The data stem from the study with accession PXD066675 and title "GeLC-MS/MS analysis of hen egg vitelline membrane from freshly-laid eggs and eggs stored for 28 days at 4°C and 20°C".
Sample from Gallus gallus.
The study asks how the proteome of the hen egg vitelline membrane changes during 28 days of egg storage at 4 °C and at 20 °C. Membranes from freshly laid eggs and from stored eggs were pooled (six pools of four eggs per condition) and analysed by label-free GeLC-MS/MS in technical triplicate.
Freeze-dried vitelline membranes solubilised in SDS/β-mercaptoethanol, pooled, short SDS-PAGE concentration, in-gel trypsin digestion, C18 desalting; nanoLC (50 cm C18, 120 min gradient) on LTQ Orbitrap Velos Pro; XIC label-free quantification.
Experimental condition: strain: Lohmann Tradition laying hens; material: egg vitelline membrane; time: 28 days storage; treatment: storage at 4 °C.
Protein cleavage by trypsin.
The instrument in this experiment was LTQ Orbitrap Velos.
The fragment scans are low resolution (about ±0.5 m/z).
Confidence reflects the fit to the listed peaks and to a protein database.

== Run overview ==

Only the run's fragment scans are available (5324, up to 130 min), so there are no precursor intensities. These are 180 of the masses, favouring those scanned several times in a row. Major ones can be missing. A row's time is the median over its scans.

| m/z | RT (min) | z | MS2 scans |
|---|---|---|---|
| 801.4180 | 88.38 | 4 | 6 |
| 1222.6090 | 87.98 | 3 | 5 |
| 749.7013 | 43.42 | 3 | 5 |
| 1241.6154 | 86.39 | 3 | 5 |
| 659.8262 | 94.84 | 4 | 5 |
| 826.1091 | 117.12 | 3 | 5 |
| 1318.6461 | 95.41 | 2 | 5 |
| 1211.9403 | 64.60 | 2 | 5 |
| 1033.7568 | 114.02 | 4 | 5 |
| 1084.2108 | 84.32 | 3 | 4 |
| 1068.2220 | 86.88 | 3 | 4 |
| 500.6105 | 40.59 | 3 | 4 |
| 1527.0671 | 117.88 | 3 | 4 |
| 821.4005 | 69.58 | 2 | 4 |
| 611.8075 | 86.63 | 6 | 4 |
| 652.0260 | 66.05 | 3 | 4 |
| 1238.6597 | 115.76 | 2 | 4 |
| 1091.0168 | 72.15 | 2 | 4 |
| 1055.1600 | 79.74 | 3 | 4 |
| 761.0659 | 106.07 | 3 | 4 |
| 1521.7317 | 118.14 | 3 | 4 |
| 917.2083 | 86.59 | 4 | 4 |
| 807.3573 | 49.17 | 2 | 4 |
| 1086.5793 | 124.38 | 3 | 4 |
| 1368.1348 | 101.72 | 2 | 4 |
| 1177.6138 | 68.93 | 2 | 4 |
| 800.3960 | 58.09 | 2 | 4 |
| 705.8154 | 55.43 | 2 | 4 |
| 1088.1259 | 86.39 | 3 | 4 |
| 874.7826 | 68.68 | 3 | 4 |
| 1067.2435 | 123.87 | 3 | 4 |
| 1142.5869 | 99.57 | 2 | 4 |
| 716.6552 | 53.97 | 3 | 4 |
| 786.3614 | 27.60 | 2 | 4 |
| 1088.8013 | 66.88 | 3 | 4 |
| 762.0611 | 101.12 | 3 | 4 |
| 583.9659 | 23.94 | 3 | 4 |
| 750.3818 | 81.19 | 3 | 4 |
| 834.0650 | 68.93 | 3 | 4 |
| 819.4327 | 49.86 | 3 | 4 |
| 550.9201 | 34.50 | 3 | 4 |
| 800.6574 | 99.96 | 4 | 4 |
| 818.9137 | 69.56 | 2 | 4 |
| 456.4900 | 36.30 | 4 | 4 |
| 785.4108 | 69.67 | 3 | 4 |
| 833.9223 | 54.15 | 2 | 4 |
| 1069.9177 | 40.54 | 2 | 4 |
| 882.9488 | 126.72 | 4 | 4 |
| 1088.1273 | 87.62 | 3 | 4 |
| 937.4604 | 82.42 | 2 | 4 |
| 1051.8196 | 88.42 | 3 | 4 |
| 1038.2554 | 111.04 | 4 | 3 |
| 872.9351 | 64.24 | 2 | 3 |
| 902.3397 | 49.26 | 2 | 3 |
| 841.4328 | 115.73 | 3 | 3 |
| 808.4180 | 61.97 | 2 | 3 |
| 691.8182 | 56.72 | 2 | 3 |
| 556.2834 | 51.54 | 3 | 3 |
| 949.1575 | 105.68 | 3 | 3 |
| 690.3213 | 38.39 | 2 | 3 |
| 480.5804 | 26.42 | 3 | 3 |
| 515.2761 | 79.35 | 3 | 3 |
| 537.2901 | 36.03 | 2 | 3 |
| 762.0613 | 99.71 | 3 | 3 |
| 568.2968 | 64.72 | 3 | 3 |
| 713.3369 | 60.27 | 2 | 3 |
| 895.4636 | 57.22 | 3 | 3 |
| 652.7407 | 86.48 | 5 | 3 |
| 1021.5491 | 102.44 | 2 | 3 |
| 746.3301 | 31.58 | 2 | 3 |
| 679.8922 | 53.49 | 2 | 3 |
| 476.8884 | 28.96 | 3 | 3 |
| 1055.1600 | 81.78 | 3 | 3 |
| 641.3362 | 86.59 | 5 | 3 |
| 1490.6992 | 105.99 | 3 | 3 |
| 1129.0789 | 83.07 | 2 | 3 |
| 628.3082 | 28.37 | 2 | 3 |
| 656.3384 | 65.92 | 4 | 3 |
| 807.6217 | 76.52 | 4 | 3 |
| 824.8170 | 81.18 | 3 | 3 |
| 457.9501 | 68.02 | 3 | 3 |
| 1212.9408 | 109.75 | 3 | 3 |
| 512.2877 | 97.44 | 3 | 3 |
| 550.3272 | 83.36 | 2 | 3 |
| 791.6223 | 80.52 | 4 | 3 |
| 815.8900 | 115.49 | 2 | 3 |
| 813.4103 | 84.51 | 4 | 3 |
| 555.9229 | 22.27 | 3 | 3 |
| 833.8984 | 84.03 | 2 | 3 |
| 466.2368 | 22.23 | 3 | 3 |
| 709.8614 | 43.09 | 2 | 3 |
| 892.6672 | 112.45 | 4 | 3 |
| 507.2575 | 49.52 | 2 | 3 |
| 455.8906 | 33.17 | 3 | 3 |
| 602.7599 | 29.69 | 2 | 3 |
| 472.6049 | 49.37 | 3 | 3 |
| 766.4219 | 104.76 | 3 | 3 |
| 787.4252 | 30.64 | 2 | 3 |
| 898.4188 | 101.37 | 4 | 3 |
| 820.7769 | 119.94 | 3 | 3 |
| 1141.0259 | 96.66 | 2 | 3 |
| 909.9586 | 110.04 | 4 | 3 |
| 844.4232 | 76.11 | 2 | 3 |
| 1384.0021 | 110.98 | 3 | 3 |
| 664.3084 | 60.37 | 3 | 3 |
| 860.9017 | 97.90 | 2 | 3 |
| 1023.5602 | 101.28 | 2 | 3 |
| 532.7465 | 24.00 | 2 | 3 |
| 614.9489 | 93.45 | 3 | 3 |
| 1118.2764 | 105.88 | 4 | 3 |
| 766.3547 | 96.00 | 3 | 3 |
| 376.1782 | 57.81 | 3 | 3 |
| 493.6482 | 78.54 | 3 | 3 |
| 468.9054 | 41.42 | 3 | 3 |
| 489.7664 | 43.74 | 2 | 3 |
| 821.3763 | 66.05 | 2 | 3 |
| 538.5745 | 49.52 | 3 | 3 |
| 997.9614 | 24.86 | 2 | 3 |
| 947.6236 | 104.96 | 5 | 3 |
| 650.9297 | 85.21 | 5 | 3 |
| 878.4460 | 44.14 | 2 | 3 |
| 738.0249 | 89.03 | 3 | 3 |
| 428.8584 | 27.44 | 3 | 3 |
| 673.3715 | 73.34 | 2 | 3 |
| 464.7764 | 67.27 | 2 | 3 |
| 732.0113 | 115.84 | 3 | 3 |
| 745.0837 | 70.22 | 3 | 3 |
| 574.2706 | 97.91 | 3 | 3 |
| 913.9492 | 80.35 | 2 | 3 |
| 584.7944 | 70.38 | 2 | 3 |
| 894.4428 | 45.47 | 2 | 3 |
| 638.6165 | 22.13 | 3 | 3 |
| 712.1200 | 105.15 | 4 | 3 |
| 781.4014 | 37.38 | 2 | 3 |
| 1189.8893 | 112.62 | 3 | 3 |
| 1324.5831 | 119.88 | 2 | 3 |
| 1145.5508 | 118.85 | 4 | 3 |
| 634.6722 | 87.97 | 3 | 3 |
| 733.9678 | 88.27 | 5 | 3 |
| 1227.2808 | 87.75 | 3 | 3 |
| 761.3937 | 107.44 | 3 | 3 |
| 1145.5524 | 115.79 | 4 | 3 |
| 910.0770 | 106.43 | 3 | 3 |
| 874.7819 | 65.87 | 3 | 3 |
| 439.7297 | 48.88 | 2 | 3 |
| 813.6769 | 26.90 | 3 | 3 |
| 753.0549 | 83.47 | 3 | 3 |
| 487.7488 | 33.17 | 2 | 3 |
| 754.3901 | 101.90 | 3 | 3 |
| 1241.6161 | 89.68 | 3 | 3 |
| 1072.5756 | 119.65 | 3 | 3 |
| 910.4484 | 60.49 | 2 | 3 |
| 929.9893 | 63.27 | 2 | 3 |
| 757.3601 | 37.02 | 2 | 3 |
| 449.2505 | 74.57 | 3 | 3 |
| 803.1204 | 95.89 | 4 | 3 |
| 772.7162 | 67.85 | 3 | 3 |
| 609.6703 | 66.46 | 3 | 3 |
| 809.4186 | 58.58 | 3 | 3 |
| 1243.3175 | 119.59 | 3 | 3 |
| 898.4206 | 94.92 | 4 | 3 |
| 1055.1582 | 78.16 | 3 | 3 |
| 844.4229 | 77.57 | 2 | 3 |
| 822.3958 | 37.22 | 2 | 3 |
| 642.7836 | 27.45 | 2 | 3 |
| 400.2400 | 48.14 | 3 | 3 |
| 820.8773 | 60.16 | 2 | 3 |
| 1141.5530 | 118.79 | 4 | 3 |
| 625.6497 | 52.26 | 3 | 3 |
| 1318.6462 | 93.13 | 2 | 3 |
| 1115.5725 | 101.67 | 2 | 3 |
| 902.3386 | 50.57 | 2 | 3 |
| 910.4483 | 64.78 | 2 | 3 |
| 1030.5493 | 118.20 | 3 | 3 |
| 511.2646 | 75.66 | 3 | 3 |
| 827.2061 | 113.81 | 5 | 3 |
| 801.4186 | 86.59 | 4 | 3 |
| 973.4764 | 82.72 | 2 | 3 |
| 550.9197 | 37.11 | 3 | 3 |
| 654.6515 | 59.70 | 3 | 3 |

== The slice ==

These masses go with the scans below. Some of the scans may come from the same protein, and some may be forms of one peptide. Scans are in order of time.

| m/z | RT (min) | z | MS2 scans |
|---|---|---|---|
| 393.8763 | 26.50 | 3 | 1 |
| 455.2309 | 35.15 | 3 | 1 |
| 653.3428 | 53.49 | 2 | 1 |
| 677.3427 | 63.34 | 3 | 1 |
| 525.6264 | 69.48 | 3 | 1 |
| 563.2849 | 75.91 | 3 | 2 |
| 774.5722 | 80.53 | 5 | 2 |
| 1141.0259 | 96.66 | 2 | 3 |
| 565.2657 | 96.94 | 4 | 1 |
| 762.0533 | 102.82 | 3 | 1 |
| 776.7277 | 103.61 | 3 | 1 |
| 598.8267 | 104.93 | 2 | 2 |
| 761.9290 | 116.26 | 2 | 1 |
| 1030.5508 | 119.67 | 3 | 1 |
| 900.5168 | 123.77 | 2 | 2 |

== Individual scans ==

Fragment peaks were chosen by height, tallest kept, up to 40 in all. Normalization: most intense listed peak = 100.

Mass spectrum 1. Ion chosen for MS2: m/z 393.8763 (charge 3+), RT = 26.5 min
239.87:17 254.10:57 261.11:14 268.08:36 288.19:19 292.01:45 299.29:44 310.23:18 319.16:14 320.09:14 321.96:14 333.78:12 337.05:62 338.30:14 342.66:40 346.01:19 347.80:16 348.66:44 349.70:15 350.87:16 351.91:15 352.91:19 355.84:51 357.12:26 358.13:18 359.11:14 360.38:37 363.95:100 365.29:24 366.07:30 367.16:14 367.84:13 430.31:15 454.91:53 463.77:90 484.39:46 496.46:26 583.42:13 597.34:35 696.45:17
Peak identities:
y2: 310.23
y3: 496.46
y4: 597.34
y4++: 299.29
y5: 696.45
y5++: 348.66
y7++: 463.77
b2: 254.10
b4: 484.39
b5: 583.42
b6++: 342.66
Suggested sequence: RPTEVTWYK
Posterior probability: 90%
Next best: nothing close
From: Ig mu chain C region (P01875)

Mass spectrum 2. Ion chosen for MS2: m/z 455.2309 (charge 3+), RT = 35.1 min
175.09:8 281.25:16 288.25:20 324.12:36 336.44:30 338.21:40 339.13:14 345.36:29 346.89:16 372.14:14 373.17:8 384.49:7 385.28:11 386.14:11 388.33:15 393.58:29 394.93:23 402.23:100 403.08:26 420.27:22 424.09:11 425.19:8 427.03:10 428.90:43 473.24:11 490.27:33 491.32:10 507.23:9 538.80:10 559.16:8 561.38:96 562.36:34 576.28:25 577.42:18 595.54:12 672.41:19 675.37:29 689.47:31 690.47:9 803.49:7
Peak identities:
y1: 175.09
y2: 288.25
y4: 561.38
y4++: 281.25
y5: 689.47
y5++: 345.36
b6: 675.37
b6++: 338.21
b7: 803.49
b9++: 538.80
y5-NH3: 672.41
b8-H2O++: 473.24
b7++ or y6++: 402.23
y10++ or b10++: 595.54
y4 isotope: 562.36
y5 isotope: 690.47
Suggested sequence: C(pam)TGNDLKC(cam)IIR
Posterior probability: 55%
Next best: something unlisted, probability 45%
From: DNA ligase (LIG3, A0A8V1ALB9), if the peptide is right

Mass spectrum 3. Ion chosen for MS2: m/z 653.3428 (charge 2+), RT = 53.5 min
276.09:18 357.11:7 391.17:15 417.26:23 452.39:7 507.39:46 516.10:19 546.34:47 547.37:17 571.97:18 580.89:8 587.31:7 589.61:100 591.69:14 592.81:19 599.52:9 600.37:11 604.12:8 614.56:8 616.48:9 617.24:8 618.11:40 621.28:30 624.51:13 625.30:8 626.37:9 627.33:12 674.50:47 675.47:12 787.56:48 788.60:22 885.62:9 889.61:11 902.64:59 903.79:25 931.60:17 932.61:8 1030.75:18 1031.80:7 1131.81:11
Peak identities:
y3: 417.26
y4: 546.34
y5: 674.50
y6: 787.56
y7: 902.64
y8: 1030.75
y8++: 516.10
y9++: 589.61
b3: 276.09
b8: 889.61
b10: 1131.81
y7-NH3: 885.62
b6-H2O: 614.56
y4 isotope: 547.37
y5 isotope: 675.47
y6 isotope: 788.60
y7 isotope: 903.79
y8 isotope: 1031.80
Suggested sequence: GAFQDLKELER
Posterior probability: 99%
Next best: nothing close
From: Slit homolog 2 protein (SLIT2, A0A8V0YDQ7)

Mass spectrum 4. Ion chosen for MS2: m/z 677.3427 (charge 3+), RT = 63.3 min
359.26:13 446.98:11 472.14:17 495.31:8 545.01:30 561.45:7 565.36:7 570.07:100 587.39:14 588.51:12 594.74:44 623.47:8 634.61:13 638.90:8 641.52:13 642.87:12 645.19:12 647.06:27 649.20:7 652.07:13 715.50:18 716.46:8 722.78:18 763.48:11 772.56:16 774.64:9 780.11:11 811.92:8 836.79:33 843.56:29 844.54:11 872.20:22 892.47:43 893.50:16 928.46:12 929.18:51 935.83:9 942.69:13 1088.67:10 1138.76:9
Peak identities:
y3: 359.26
y5: 587.39
y6: 715.50
y7: 843.56
y8: 942.69
y8++: 472.14
y10: 1138.76
y10++: 570.07
y11++: 634.61
b6: 763.48
b7: 892.47
b7++: 446.98
b8++: 495.31
b9: 1088.67
b9++: 545.01
b10++: 594.74
b12++: 722.78
b13++: 780.11
b14++: 836.79
b15++: 872.20
a4: 565.36
b16++ or y16-H2O++: 928.46
y6 isotope: 716.46
y7 isotope: 844.54
b7 isotope: 893.50
Suggested sequence: RM(ox)EC(cam)GLEPVVQQDIAIR
Posterior probability: 99%
Next best: nothing close
From: Ig mu chain C region (P01875)

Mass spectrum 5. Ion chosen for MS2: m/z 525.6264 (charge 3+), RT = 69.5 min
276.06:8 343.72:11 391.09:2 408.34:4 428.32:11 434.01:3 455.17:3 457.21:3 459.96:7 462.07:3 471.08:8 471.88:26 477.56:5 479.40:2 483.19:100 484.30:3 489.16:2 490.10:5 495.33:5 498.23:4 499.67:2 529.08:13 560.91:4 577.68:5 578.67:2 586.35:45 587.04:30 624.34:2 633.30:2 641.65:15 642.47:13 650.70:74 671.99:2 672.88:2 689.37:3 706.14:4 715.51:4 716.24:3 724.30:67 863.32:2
Against scan 3, the neutral mass is about 269.19 Da heavier. The peaks in common include that scan's b3. Shifted by that mass, divided by the ion's charge: scan 3's y8++ to 650.70 (y10++ here), y9++ to 724.30 (y11++ here).
Peak identities:
y5++: 343.72
y6++: 408.34
y8++: 529.08
y9++: 586.35
y10++: 650.70
y11++: 724.30
y11+++: 483.19
b3: 276.06
y10-H2O++: 641.65
Suggested sequence: GAFQDLKELERLR
Posterior probability: 99%
Next best: nothing close
From: Slit homolog 2 protein (SLIT2, A0A8V0YDQ7)

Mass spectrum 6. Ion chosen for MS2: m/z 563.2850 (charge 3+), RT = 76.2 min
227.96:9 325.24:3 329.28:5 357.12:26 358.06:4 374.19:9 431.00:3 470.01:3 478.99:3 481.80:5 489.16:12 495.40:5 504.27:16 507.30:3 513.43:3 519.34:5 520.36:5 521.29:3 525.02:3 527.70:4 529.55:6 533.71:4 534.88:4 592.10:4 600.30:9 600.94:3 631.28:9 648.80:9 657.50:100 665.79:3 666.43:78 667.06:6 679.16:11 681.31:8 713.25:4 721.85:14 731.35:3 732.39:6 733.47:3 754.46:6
Peak identities:
y3: 374.19
y4: 489.16
y6: 631.28
y7: 732.39
y9++: 504.27
y12++: 666.43
b4: 357.12
b7: 681.31
b12++: 600.30
b13-H2O++: 648.80
b13++ or y12-H2O++: 657.50
b14++ or y13-H2O++: 721.85
b4 isotope: 358.06
y7 isotope: 733.47
Suggested sequence: GGLEPINFQTAADQAR
Posterior probability: 99%
Next best: nothing close
From: Ovalbumin (SERPINB14, P01012)

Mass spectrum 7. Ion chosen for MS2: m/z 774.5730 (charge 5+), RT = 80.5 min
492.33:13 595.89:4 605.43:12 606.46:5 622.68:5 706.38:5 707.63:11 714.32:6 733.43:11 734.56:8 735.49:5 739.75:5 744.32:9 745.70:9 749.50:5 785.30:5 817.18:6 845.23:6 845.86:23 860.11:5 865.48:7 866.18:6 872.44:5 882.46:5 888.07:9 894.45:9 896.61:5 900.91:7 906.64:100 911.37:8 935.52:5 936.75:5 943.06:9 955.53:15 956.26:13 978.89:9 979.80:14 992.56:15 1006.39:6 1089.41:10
Peak identities:
y4: 492.33
y5: 605.43
y6: 733.43
y7: 896.61
y9++: 595.89
y14++: 865.48
y23+++: 955.53
y24+++: 978.89
b6: 706.38
b8: 935.52
b9: 1006.39
y5 isotope: 606.46
Suggested sequence: AFKDEDTQAM(ox)PFRVTEQESKPVQM(diox)MYQIGLFR
Posterior probability: 15%
Next best: AFKDEDTQAM(ox)PFRVTEQESKPVQMM(diox)YQIGLFR, probability 10%; something unlisted, probability 75%
From: Ovalbumin (SERPINB14, P01012), if the peptide is right

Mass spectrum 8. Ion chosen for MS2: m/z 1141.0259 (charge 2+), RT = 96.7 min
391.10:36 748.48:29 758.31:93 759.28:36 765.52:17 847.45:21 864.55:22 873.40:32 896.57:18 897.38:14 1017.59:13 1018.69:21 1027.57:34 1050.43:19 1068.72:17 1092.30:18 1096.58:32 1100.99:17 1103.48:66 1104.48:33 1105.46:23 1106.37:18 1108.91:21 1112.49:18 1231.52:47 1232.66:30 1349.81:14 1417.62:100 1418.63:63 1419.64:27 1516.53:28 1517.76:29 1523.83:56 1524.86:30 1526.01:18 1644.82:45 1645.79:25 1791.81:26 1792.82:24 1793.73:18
Peak identities:
y5: 758.31
y6: 873.40
y8: 1103.48
y9: 1231.52
y10: 1417.62
y11: 1516.53
y13: 1644.82
y14: 1791.81
y14++: 896.57
y16++: 1027.57
b3: 391.10
b7: 765.52
b8: 864.55
b9: 1050.43
b13: 1523.83
y16-H2O++: 1018.69
b7-NH3: 748.48
b8-NH3: 847.45
y5 isotope: 759.28
y8 isotope: 1104.48
y9 isotope: 1232.66
y10 isotope: 1418.63
b13 isotope: 1524.86
y13 isotope: 1645.79
y14 isotope: 1792.82
Suggested sequence: NLYVFGAVWKTEDC(cam)YQC(cam)K
Posterior probability: 99%
Next best: nothing close
From: Chicken beta-microseminoprotein-like 3 (A0A8M0FGD4)

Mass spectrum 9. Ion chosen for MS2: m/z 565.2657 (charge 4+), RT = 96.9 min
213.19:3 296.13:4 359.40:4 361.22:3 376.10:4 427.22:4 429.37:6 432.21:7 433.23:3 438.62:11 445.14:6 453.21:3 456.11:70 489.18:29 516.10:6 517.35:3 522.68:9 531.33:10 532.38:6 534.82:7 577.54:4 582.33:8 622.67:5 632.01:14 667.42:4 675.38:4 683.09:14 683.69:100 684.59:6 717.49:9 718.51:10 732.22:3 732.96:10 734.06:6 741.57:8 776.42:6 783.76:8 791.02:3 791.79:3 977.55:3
Peak identities: no ion series assigned
Suggested sequence: not identified

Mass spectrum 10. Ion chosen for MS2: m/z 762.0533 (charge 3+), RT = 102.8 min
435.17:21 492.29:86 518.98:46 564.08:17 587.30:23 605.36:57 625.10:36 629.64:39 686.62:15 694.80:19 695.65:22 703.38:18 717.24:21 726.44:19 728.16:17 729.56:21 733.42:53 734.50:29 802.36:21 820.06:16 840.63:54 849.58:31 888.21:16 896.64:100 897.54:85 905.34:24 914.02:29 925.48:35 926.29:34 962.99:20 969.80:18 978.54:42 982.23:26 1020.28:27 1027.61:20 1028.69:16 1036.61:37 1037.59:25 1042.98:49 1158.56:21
Peak identities:
y3: 435.17
y4: 492.29
y5: 605.36
y6: 733.42
y8: 1027.61
y9: 1158.56
y14++: 849.58
y15++: 914.02
y17++: 1042.98
y17+++: 695.65
b5: 587.30
b7: 802.36
b10++: 564.08
b11++: 629.64
b12++: 694.80
b14++: 840.63
b16++: 925.48
b17++: 982.23
y7 or b15++: 896.64
y6 isotope: 734.50
y8 isotope: 1028.69
Suggested sequence: VTEQESKPVQMMYQIGLFR
Posterior probability: 99%
Next best: nothing close
From: Ovalbumin (SERPINB14, P01012)

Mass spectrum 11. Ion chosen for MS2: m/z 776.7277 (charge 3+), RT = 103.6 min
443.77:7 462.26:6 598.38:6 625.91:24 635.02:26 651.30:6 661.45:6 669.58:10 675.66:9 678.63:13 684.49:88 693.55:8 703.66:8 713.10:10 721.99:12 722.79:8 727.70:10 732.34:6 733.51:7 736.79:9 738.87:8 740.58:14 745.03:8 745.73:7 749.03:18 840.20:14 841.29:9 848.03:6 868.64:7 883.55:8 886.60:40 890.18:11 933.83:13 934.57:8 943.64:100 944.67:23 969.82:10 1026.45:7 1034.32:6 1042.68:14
Peak identities:
y4: 462.26
y8: 886.60
y8++: 443.77
y9: 943.64
y10: 1042.68
b7: 598.38
b8: 669.58
b9: 740.58
b16++: 693.55
b17++: 721.99
b22++: 969.82
b23++: 1034.32
y8-H2O: 868.64
b15-H2O++: 635.02
b16-H2O++: 684.49
b17-H2O++: 713.10
y9 isotope: 944.67
Suggested sequence: N(deam)GSPVAAAAATTATTVGPEVVAESR
Posterior probability: 80%
Next best: something unlisted, probability 20%
From: a variant or close relative of Ig mu chain C region (P01875), if the peptide is right

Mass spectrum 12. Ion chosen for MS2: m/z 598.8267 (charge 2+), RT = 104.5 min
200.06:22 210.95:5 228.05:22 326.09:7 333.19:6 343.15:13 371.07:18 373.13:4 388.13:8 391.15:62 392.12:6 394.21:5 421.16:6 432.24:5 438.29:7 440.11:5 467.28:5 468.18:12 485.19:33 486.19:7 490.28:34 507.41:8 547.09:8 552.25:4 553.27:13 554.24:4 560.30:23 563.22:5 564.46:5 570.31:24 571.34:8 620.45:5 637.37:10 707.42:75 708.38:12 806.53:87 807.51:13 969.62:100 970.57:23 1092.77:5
Compared with scan 8, this peptide measures about 1084.40 Da lighter. The peaks in common include scan 8's b3. Shifted by that mass, divided by the ion's charge: scan 8's y10 to 333.19 (y2 here), y11 to 432.24 (y3 here), y13 to 560.30 (y5 here), y14 to 707.42 (y6 here), y16++ to 485.19 (y8++ here).
Peak identities:
y2: 333.19
y3: 432.24
y5: 560.30
y6: 707.42
y7: 806.53
y8: 969.62
y8++: 485.19
b2: 228.05
b3: 391.15
b4: 490.28
b5: 637.37
b3-H2O: 373.13
b5-NH3: 620.45
a2: 200.06
b3 isotope: 392.12
y6 isotope: 708.38
y7 isotope: 807.51
y8 isotope: 970.57
Suggested sequence: NLYVFGAVWK
Posterior probability: 99%
Next best: nothing close
From: Chicken beta-microseminoprotein-like 3 (A0A8M0FGD4)

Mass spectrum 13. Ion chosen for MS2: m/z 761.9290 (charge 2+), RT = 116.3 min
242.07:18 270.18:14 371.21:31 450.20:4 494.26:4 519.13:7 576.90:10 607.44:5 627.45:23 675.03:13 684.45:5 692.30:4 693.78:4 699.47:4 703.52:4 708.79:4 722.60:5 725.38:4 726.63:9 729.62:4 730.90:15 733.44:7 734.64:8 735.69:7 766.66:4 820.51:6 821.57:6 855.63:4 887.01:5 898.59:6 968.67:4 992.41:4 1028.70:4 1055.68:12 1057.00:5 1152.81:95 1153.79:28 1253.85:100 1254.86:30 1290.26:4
Peak identities:
y4: 494.26
y5: 607.44
y6: 722.60
y7: 821.57
y8: 968.67
y9: 1055.68
y10: 1152.81
y10++: 576.90
y11: 1253.85
y11++: 627.45
b2: 270.18
b3: 371.21
y12-H2O++: 675.03
b4-H2O: 450.20
b6-H2O: 684.45
b8-H2O: 898.59
a2: 242.07
y10 isotope: 1153.79
y11 isotope: 1254.86
Suggested sequence: (cam)-VITPSFVDIFISK
Posterior probability: 65%
Next best: something unlisted, probability 35%
From: Ig mu chain C region (P01875), if the peptide is right

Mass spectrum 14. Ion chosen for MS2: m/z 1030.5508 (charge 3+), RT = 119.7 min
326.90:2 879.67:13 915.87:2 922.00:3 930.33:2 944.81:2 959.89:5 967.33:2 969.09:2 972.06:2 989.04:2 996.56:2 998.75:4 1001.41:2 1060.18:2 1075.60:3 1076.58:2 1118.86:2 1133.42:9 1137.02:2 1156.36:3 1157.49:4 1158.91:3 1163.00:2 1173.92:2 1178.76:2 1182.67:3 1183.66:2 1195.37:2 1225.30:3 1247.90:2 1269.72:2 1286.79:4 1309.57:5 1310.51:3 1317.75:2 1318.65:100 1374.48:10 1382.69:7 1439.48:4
Peak identities:
y19++: 1075.60
y20++: 1133.42
y21++: 1182.67
y24++: 1318.65
y25++: 1382.69
y25+++: 922.00
y11-H2O: 1286.79
Suggested sequence: NVLQPSSVDSQTAM(ox)VLVNAIVFKGLWEK
Posterior probability: 25%
Next best: NVLQPSSVDSQTAMVLVNAIVFKGLW(ox)EK, probability 10%; something unlisted, probability 65%
From: Ovalbumin (SERPINB14, P01012), if the peptide is right

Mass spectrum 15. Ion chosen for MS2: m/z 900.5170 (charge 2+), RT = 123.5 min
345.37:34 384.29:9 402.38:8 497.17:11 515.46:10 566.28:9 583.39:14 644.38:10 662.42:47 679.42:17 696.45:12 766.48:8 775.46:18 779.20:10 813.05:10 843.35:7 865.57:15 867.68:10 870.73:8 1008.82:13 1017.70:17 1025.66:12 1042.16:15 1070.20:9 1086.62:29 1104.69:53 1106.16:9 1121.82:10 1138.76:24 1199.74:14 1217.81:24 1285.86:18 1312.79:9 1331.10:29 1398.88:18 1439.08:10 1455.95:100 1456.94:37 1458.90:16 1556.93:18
Peak identities:
y3: 345.37
y4: 402.38
y5: 515.46
y6: 662.42
y7: 775.46
y9: 1017.70
y10: 1104.69
y11: 1217.81
y13: 1458.90
y15++: 843.35
b5: 583.39
b6: 696.45
b9: 1025.66
b10: 1138.76
b11: 1285.86
b12: 1398.88
b13: 1455.95
b14: 1556.93
y4-H2O: 384.29
y6-H2O: 644.38
y8-H2O: 870.73
y10-H2O: 1086.62
y11-H2O: 1199.74
y12-H2O: 1312.79
b5-NH3: 566.28
b6-NH3: 679.42
b7-NH3: 766.48
b13 isotope: 1456.94
Suggested sequence: NNLQLLSELLFLGTPK
Posterior probability: 99%
Next best: nothing close
From: Slit homolog 2 protein (SLIT2, A0A8V0YDQ7)

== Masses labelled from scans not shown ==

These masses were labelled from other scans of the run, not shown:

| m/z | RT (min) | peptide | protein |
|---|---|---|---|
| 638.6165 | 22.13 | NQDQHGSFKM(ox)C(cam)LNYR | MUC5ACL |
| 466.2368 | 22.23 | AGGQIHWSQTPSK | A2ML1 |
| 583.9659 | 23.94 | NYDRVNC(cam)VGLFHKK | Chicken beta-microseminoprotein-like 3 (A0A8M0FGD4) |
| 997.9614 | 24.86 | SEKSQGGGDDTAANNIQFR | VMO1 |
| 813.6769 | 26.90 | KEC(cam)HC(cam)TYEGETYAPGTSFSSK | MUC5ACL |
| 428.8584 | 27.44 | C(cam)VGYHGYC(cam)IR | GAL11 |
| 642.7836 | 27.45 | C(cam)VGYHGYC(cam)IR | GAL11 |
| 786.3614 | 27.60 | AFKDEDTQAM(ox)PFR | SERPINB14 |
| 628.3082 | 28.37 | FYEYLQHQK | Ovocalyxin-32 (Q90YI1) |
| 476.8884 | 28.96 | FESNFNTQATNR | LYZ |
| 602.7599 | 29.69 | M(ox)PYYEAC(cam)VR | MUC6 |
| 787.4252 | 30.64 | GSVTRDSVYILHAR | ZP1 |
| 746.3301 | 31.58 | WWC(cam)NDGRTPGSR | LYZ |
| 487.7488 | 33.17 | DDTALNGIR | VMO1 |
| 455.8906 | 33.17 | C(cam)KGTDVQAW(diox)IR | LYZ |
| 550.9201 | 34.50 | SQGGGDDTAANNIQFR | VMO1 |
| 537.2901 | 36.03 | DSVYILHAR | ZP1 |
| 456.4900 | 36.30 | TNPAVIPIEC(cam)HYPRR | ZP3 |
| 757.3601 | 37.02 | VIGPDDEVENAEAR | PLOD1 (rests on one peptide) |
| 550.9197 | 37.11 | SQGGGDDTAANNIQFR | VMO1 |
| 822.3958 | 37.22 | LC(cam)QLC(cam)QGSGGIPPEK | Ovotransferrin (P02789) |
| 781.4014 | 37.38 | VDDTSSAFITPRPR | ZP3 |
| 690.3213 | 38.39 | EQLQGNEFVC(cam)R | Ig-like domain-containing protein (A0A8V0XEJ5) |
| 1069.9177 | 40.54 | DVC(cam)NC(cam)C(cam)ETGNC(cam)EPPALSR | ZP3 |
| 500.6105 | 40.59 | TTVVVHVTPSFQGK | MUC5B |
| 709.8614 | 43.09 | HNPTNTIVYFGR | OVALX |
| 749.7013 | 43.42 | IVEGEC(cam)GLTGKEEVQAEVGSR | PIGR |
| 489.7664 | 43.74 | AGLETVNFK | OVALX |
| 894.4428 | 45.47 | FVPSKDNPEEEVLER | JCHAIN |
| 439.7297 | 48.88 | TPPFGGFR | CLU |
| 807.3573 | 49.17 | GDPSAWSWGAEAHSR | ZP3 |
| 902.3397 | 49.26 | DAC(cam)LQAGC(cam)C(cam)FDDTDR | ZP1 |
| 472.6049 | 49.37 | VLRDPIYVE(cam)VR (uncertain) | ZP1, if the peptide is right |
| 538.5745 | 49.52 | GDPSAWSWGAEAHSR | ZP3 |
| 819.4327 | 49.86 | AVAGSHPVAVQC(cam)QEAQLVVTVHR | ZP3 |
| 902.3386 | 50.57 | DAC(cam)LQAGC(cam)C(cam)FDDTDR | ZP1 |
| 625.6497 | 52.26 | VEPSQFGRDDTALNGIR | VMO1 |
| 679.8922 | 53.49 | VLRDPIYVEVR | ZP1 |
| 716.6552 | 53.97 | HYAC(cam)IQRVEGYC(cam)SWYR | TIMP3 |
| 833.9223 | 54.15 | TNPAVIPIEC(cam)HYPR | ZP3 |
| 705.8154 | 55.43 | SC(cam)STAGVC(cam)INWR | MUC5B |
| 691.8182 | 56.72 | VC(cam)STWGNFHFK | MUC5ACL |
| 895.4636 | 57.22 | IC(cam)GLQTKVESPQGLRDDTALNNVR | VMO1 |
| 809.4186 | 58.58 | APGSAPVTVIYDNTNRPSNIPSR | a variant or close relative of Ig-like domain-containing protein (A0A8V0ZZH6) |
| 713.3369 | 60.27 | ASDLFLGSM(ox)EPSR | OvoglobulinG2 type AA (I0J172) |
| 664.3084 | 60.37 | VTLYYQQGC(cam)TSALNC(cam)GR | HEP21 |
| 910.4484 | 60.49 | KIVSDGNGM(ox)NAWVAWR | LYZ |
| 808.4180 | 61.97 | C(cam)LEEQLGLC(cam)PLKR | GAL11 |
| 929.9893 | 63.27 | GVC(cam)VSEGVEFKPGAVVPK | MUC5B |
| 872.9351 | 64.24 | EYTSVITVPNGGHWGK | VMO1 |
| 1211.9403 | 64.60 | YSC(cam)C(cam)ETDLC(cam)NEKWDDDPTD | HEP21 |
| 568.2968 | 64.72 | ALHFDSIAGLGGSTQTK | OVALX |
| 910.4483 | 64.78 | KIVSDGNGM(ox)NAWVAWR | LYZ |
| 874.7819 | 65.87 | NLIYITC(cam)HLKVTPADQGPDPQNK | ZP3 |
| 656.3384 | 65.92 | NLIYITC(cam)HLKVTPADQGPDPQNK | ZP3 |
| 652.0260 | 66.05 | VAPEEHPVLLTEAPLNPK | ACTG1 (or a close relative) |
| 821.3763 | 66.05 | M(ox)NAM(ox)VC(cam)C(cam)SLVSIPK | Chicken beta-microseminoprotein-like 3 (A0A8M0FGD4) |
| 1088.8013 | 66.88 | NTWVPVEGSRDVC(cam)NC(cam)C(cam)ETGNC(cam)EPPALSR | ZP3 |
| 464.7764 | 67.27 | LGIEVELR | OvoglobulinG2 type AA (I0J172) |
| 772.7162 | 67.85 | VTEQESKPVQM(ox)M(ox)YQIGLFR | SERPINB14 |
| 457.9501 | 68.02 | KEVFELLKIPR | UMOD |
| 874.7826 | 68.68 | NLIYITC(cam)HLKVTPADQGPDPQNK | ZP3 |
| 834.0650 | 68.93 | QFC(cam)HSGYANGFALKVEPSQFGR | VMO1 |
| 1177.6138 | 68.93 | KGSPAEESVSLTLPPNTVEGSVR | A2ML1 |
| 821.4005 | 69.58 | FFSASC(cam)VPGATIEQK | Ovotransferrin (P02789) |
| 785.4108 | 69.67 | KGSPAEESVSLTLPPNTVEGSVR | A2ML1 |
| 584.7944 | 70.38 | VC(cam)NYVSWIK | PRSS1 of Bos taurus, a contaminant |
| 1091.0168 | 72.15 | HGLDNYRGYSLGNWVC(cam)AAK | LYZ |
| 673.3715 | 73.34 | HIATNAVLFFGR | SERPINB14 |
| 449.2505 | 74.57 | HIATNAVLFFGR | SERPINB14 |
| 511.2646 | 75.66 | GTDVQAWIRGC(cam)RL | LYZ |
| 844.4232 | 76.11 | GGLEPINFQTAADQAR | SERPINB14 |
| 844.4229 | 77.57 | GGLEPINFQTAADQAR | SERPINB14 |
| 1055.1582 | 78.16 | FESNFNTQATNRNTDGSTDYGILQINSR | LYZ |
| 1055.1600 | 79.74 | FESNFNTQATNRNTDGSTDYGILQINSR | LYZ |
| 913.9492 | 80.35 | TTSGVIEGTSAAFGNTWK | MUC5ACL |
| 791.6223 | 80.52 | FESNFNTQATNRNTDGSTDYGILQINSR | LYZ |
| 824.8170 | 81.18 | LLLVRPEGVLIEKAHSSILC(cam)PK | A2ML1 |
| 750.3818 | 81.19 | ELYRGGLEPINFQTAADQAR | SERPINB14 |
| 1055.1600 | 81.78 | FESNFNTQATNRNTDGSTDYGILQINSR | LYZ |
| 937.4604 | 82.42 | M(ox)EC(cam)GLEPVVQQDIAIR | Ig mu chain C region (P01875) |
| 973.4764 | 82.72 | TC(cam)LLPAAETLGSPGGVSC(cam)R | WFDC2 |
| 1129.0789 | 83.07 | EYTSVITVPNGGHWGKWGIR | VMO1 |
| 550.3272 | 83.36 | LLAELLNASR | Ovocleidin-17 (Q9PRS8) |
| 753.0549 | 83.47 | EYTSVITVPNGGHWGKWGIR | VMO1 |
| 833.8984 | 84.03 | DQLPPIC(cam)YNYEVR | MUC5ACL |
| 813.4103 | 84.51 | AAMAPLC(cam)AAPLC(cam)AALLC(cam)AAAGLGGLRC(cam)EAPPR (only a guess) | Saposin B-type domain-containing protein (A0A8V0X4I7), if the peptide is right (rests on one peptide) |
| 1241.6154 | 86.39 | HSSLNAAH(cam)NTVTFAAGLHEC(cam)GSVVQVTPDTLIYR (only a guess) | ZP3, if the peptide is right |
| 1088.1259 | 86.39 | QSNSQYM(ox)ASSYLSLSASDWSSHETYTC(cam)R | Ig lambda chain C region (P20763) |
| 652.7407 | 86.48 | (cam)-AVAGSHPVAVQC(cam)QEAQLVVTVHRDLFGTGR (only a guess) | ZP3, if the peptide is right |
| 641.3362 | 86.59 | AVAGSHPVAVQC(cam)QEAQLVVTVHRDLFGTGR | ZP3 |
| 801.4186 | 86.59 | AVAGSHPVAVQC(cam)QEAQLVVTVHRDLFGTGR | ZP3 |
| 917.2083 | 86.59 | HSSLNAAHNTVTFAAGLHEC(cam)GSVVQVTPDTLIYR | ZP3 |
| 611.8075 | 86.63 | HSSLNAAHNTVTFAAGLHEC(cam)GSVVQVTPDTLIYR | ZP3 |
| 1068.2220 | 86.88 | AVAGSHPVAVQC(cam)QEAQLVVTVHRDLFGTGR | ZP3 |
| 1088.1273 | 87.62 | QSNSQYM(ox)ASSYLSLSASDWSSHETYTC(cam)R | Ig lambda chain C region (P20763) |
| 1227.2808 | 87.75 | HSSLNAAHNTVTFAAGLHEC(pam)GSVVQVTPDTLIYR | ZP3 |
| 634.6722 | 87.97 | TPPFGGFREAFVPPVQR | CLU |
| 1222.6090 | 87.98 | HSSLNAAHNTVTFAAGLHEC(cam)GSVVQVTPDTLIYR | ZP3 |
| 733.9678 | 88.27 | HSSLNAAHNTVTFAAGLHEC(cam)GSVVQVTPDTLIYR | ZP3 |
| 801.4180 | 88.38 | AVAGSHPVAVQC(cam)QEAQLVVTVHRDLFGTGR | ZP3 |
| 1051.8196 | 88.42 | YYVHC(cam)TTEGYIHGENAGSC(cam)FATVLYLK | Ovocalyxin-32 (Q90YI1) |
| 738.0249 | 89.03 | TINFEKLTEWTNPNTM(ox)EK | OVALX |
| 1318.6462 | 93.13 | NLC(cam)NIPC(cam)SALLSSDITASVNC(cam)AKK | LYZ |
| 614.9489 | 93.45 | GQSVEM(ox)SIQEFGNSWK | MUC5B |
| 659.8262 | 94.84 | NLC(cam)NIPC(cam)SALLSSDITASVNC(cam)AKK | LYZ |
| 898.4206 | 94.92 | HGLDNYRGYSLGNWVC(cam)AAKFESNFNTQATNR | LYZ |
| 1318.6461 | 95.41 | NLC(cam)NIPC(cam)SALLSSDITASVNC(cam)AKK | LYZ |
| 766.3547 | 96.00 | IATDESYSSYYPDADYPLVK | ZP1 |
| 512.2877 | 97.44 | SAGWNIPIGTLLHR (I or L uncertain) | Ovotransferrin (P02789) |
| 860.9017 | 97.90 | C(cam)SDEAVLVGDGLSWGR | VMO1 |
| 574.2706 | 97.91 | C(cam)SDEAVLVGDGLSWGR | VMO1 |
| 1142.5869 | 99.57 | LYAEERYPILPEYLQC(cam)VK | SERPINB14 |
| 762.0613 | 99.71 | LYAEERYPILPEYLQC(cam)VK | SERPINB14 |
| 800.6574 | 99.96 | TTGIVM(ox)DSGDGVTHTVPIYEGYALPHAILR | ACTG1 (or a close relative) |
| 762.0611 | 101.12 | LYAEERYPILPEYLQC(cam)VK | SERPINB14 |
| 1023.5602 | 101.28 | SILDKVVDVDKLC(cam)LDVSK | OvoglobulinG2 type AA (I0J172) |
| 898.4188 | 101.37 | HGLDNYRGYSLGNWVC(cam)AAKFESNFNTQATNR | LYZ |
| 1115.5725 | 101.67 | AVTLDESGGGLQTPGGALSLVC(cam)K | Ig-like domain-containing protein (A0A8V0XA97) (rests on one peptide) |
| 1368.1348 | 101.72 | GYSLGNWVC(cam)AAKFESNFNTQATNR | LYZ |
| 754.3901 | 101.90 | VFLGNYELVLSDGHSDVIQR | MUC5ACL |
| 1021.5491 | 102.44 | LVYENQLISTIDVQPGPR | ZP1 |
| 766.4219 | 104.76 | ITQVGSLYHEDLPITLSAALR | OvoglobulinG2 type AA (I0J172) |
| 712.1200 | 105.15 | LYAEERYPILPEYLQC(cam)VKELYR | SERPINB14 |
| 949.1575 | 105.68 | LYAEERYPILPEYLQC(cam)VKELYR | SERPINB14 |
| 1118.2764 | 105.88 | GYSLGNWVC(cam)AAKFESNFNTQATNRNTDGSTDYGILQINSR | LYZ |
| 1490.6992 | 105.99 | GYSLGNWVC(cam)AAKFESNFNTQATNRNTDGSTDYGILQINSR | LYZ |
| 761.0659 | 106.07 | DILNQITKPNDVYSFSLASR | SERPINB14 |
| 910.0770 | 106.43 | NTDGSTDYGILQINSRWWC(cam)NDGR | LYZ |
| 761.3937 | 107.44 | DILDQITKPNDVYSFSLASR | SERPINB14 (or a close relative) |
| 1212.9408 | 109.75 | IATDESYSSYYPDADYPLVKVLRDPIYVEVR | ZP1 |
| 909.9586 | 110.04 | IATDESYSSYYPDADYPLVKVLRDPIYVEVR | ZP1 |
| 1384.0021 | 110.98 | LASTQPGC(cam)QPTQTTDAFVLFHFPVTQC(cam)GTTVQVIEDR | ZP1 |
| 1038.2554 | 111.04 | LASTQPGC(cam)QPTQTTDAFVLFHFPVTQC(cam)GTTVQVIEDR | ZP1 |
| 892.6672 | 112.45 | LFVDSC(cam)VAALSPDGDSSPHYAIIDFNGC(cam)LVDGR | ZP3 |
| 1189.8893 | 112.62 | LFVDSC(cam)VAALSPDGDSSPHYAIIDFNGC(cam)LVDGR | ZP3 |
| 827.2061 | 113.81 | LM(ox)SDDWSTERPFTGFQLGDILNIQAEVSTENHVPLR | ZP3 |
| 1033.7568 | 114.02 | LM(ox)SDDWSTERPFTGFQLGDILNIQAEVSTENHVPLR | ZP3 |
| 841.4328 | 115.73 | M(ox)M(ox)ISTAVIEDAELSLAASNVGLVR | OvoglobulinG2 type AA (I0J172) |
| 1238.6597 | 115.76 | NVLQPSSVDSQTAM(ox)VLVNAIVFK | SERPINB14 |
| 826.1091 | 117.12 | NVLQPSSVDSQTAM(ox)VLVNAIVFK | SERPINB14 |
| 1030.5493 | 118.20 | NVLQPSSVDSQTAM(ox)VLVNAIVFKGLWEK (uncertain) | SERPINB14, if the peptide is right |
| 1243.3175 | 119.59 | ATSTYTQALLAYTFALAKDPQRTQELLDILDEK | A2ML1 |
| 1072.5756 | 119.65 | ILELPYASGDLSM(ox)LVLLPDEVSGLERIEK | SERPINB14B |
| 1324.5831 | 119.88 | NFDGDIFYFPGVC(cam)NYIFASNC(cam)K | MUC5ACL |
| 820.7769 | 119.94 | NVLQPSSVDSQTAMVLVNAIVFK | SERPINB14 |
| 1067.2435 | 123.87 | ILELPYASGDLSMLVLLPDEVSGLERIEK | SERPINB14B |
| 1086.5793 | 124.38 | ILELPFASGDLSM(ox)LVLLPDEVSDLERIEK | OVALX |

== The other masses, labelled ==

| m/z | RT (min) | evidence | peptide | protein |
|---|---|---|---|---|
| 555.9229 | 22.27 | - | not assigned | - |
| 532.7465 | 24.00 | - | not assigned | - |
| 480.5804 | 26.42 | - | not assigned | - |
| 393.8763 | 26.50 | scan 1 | RPTEVTWYK | Ig mu chain C region (P01875) |
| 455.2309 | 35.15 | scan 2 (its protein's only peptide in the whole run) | C(pam)TGNDLKC(cam)IIR (uncertain) | LIG3, if the peptide is right (rests on one peptide) |
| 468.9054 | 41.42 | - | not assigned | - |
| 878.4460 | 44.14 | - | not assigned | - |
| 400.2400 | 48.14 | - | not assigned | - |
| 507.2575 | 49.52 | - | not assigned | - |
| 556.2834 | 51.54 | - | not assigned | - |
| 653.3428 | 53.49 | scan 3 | GAFQDLKELER | SLIT2 |
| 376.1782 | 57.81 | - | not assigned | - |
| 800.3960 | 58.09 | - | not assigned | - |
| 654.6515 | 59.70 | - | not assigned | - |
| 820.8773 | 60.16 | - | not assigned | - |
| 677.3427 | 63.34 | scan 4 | RM(ox)EC(cam)GLEPVVQQDIAIR | Ig mu chain C region (P01875) |
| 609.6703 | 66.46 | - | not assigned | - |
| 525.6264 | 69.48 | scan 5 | GAFQDLKELERLR | SLIT2 |
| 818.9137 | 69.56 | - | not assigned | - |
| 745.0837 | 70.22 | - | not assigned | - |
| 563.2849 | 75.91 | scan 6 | GGLEPINFQTAADQAR | SERPINB14 |
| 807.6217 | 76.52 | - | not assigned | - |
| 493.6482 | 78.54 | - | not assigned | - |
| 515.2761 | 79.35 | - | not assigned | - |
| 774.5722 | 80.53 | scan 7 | AFKDEDTQAM(ox)PFRVTEQESKPVQM(diox)MYQIGLFR (only a guess) | SERPINB14, if the peptide is right |
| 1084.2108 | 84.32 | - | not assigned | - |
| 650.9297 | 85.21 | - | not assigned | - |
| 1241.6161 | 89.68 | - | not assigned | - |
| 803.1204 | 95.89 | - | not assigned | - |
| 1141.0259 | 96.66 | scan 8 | NLYVFGAVWKTEDC(cam)YQC(cam)K | Chicken beta-microseminoprotein-like 3 (A0A8M0FGD4) |
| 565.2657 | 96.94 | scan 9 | not assigned | - |
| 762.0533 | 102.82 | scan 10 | VTEQESKPVQMMYQIGLFR | SERPINB14 |
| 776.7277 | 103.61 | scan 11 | N(deam)GSPVAAAAATTATTVGPEVVAESR (uncertain) | a variant or close relative of Ig mu chain C region (P01875), if the peptide is right |
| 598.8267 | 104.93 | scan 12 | NLYVFGAVWK | Chicken beta-microseminoprotein-like 3 (A0A8M0FGD4) |
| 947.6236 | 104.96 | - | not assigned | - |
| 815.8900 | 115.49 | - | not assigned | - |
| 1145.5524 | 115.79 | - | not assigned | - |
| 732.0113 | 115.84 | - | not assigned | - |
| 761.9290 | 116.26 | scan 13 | (cam)-VITPSFVDIFISK (uncertain) | Ig mu chain C region (P01875), if the peptide is right |
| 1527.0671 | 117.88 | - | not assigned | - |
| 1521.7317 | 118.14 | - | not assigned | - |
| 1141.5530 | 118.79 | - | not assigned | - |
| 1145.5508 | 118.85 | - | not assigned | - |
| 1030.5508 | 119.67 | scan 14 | NVLQPSSVDSQTAM(ox)VLVNAIVFKGLWEK (only a guess) | SERPINB14, if the peptide is right |
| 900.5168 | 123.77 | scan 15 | NNLQLLSELLFLGTPK | SLIT2 |
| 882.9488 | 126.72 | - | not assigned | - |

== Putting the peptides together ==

- Scans 1 and 4: 2 peptides of Ig mu chain C region (P01875). These scans cover residues 142-150 and 202-218 of its 446 residues. Scans 11 and 13 may belong here too.
- Scans 3, 5 and 15: 3 peptides of Slit homolog 2 protein (SLIT2, A0A8V0YDQ7). These scans cover residues 96-108 and 112-127 of its 1513 residues.
- Scans 6 and 10: 2 peptides of Ovalbumin (SERPINB14, P01012). These scans cover residues 128-143 and 201-219 of its 386 residues. Scans 7 and 14 may belong here too.
- Scans 8 and 12: 2 peptides of Chicken beta-microseminoprotein-like 3 (A0A8M0FGD4). These scans cover residues 17-34 of its 87 residues.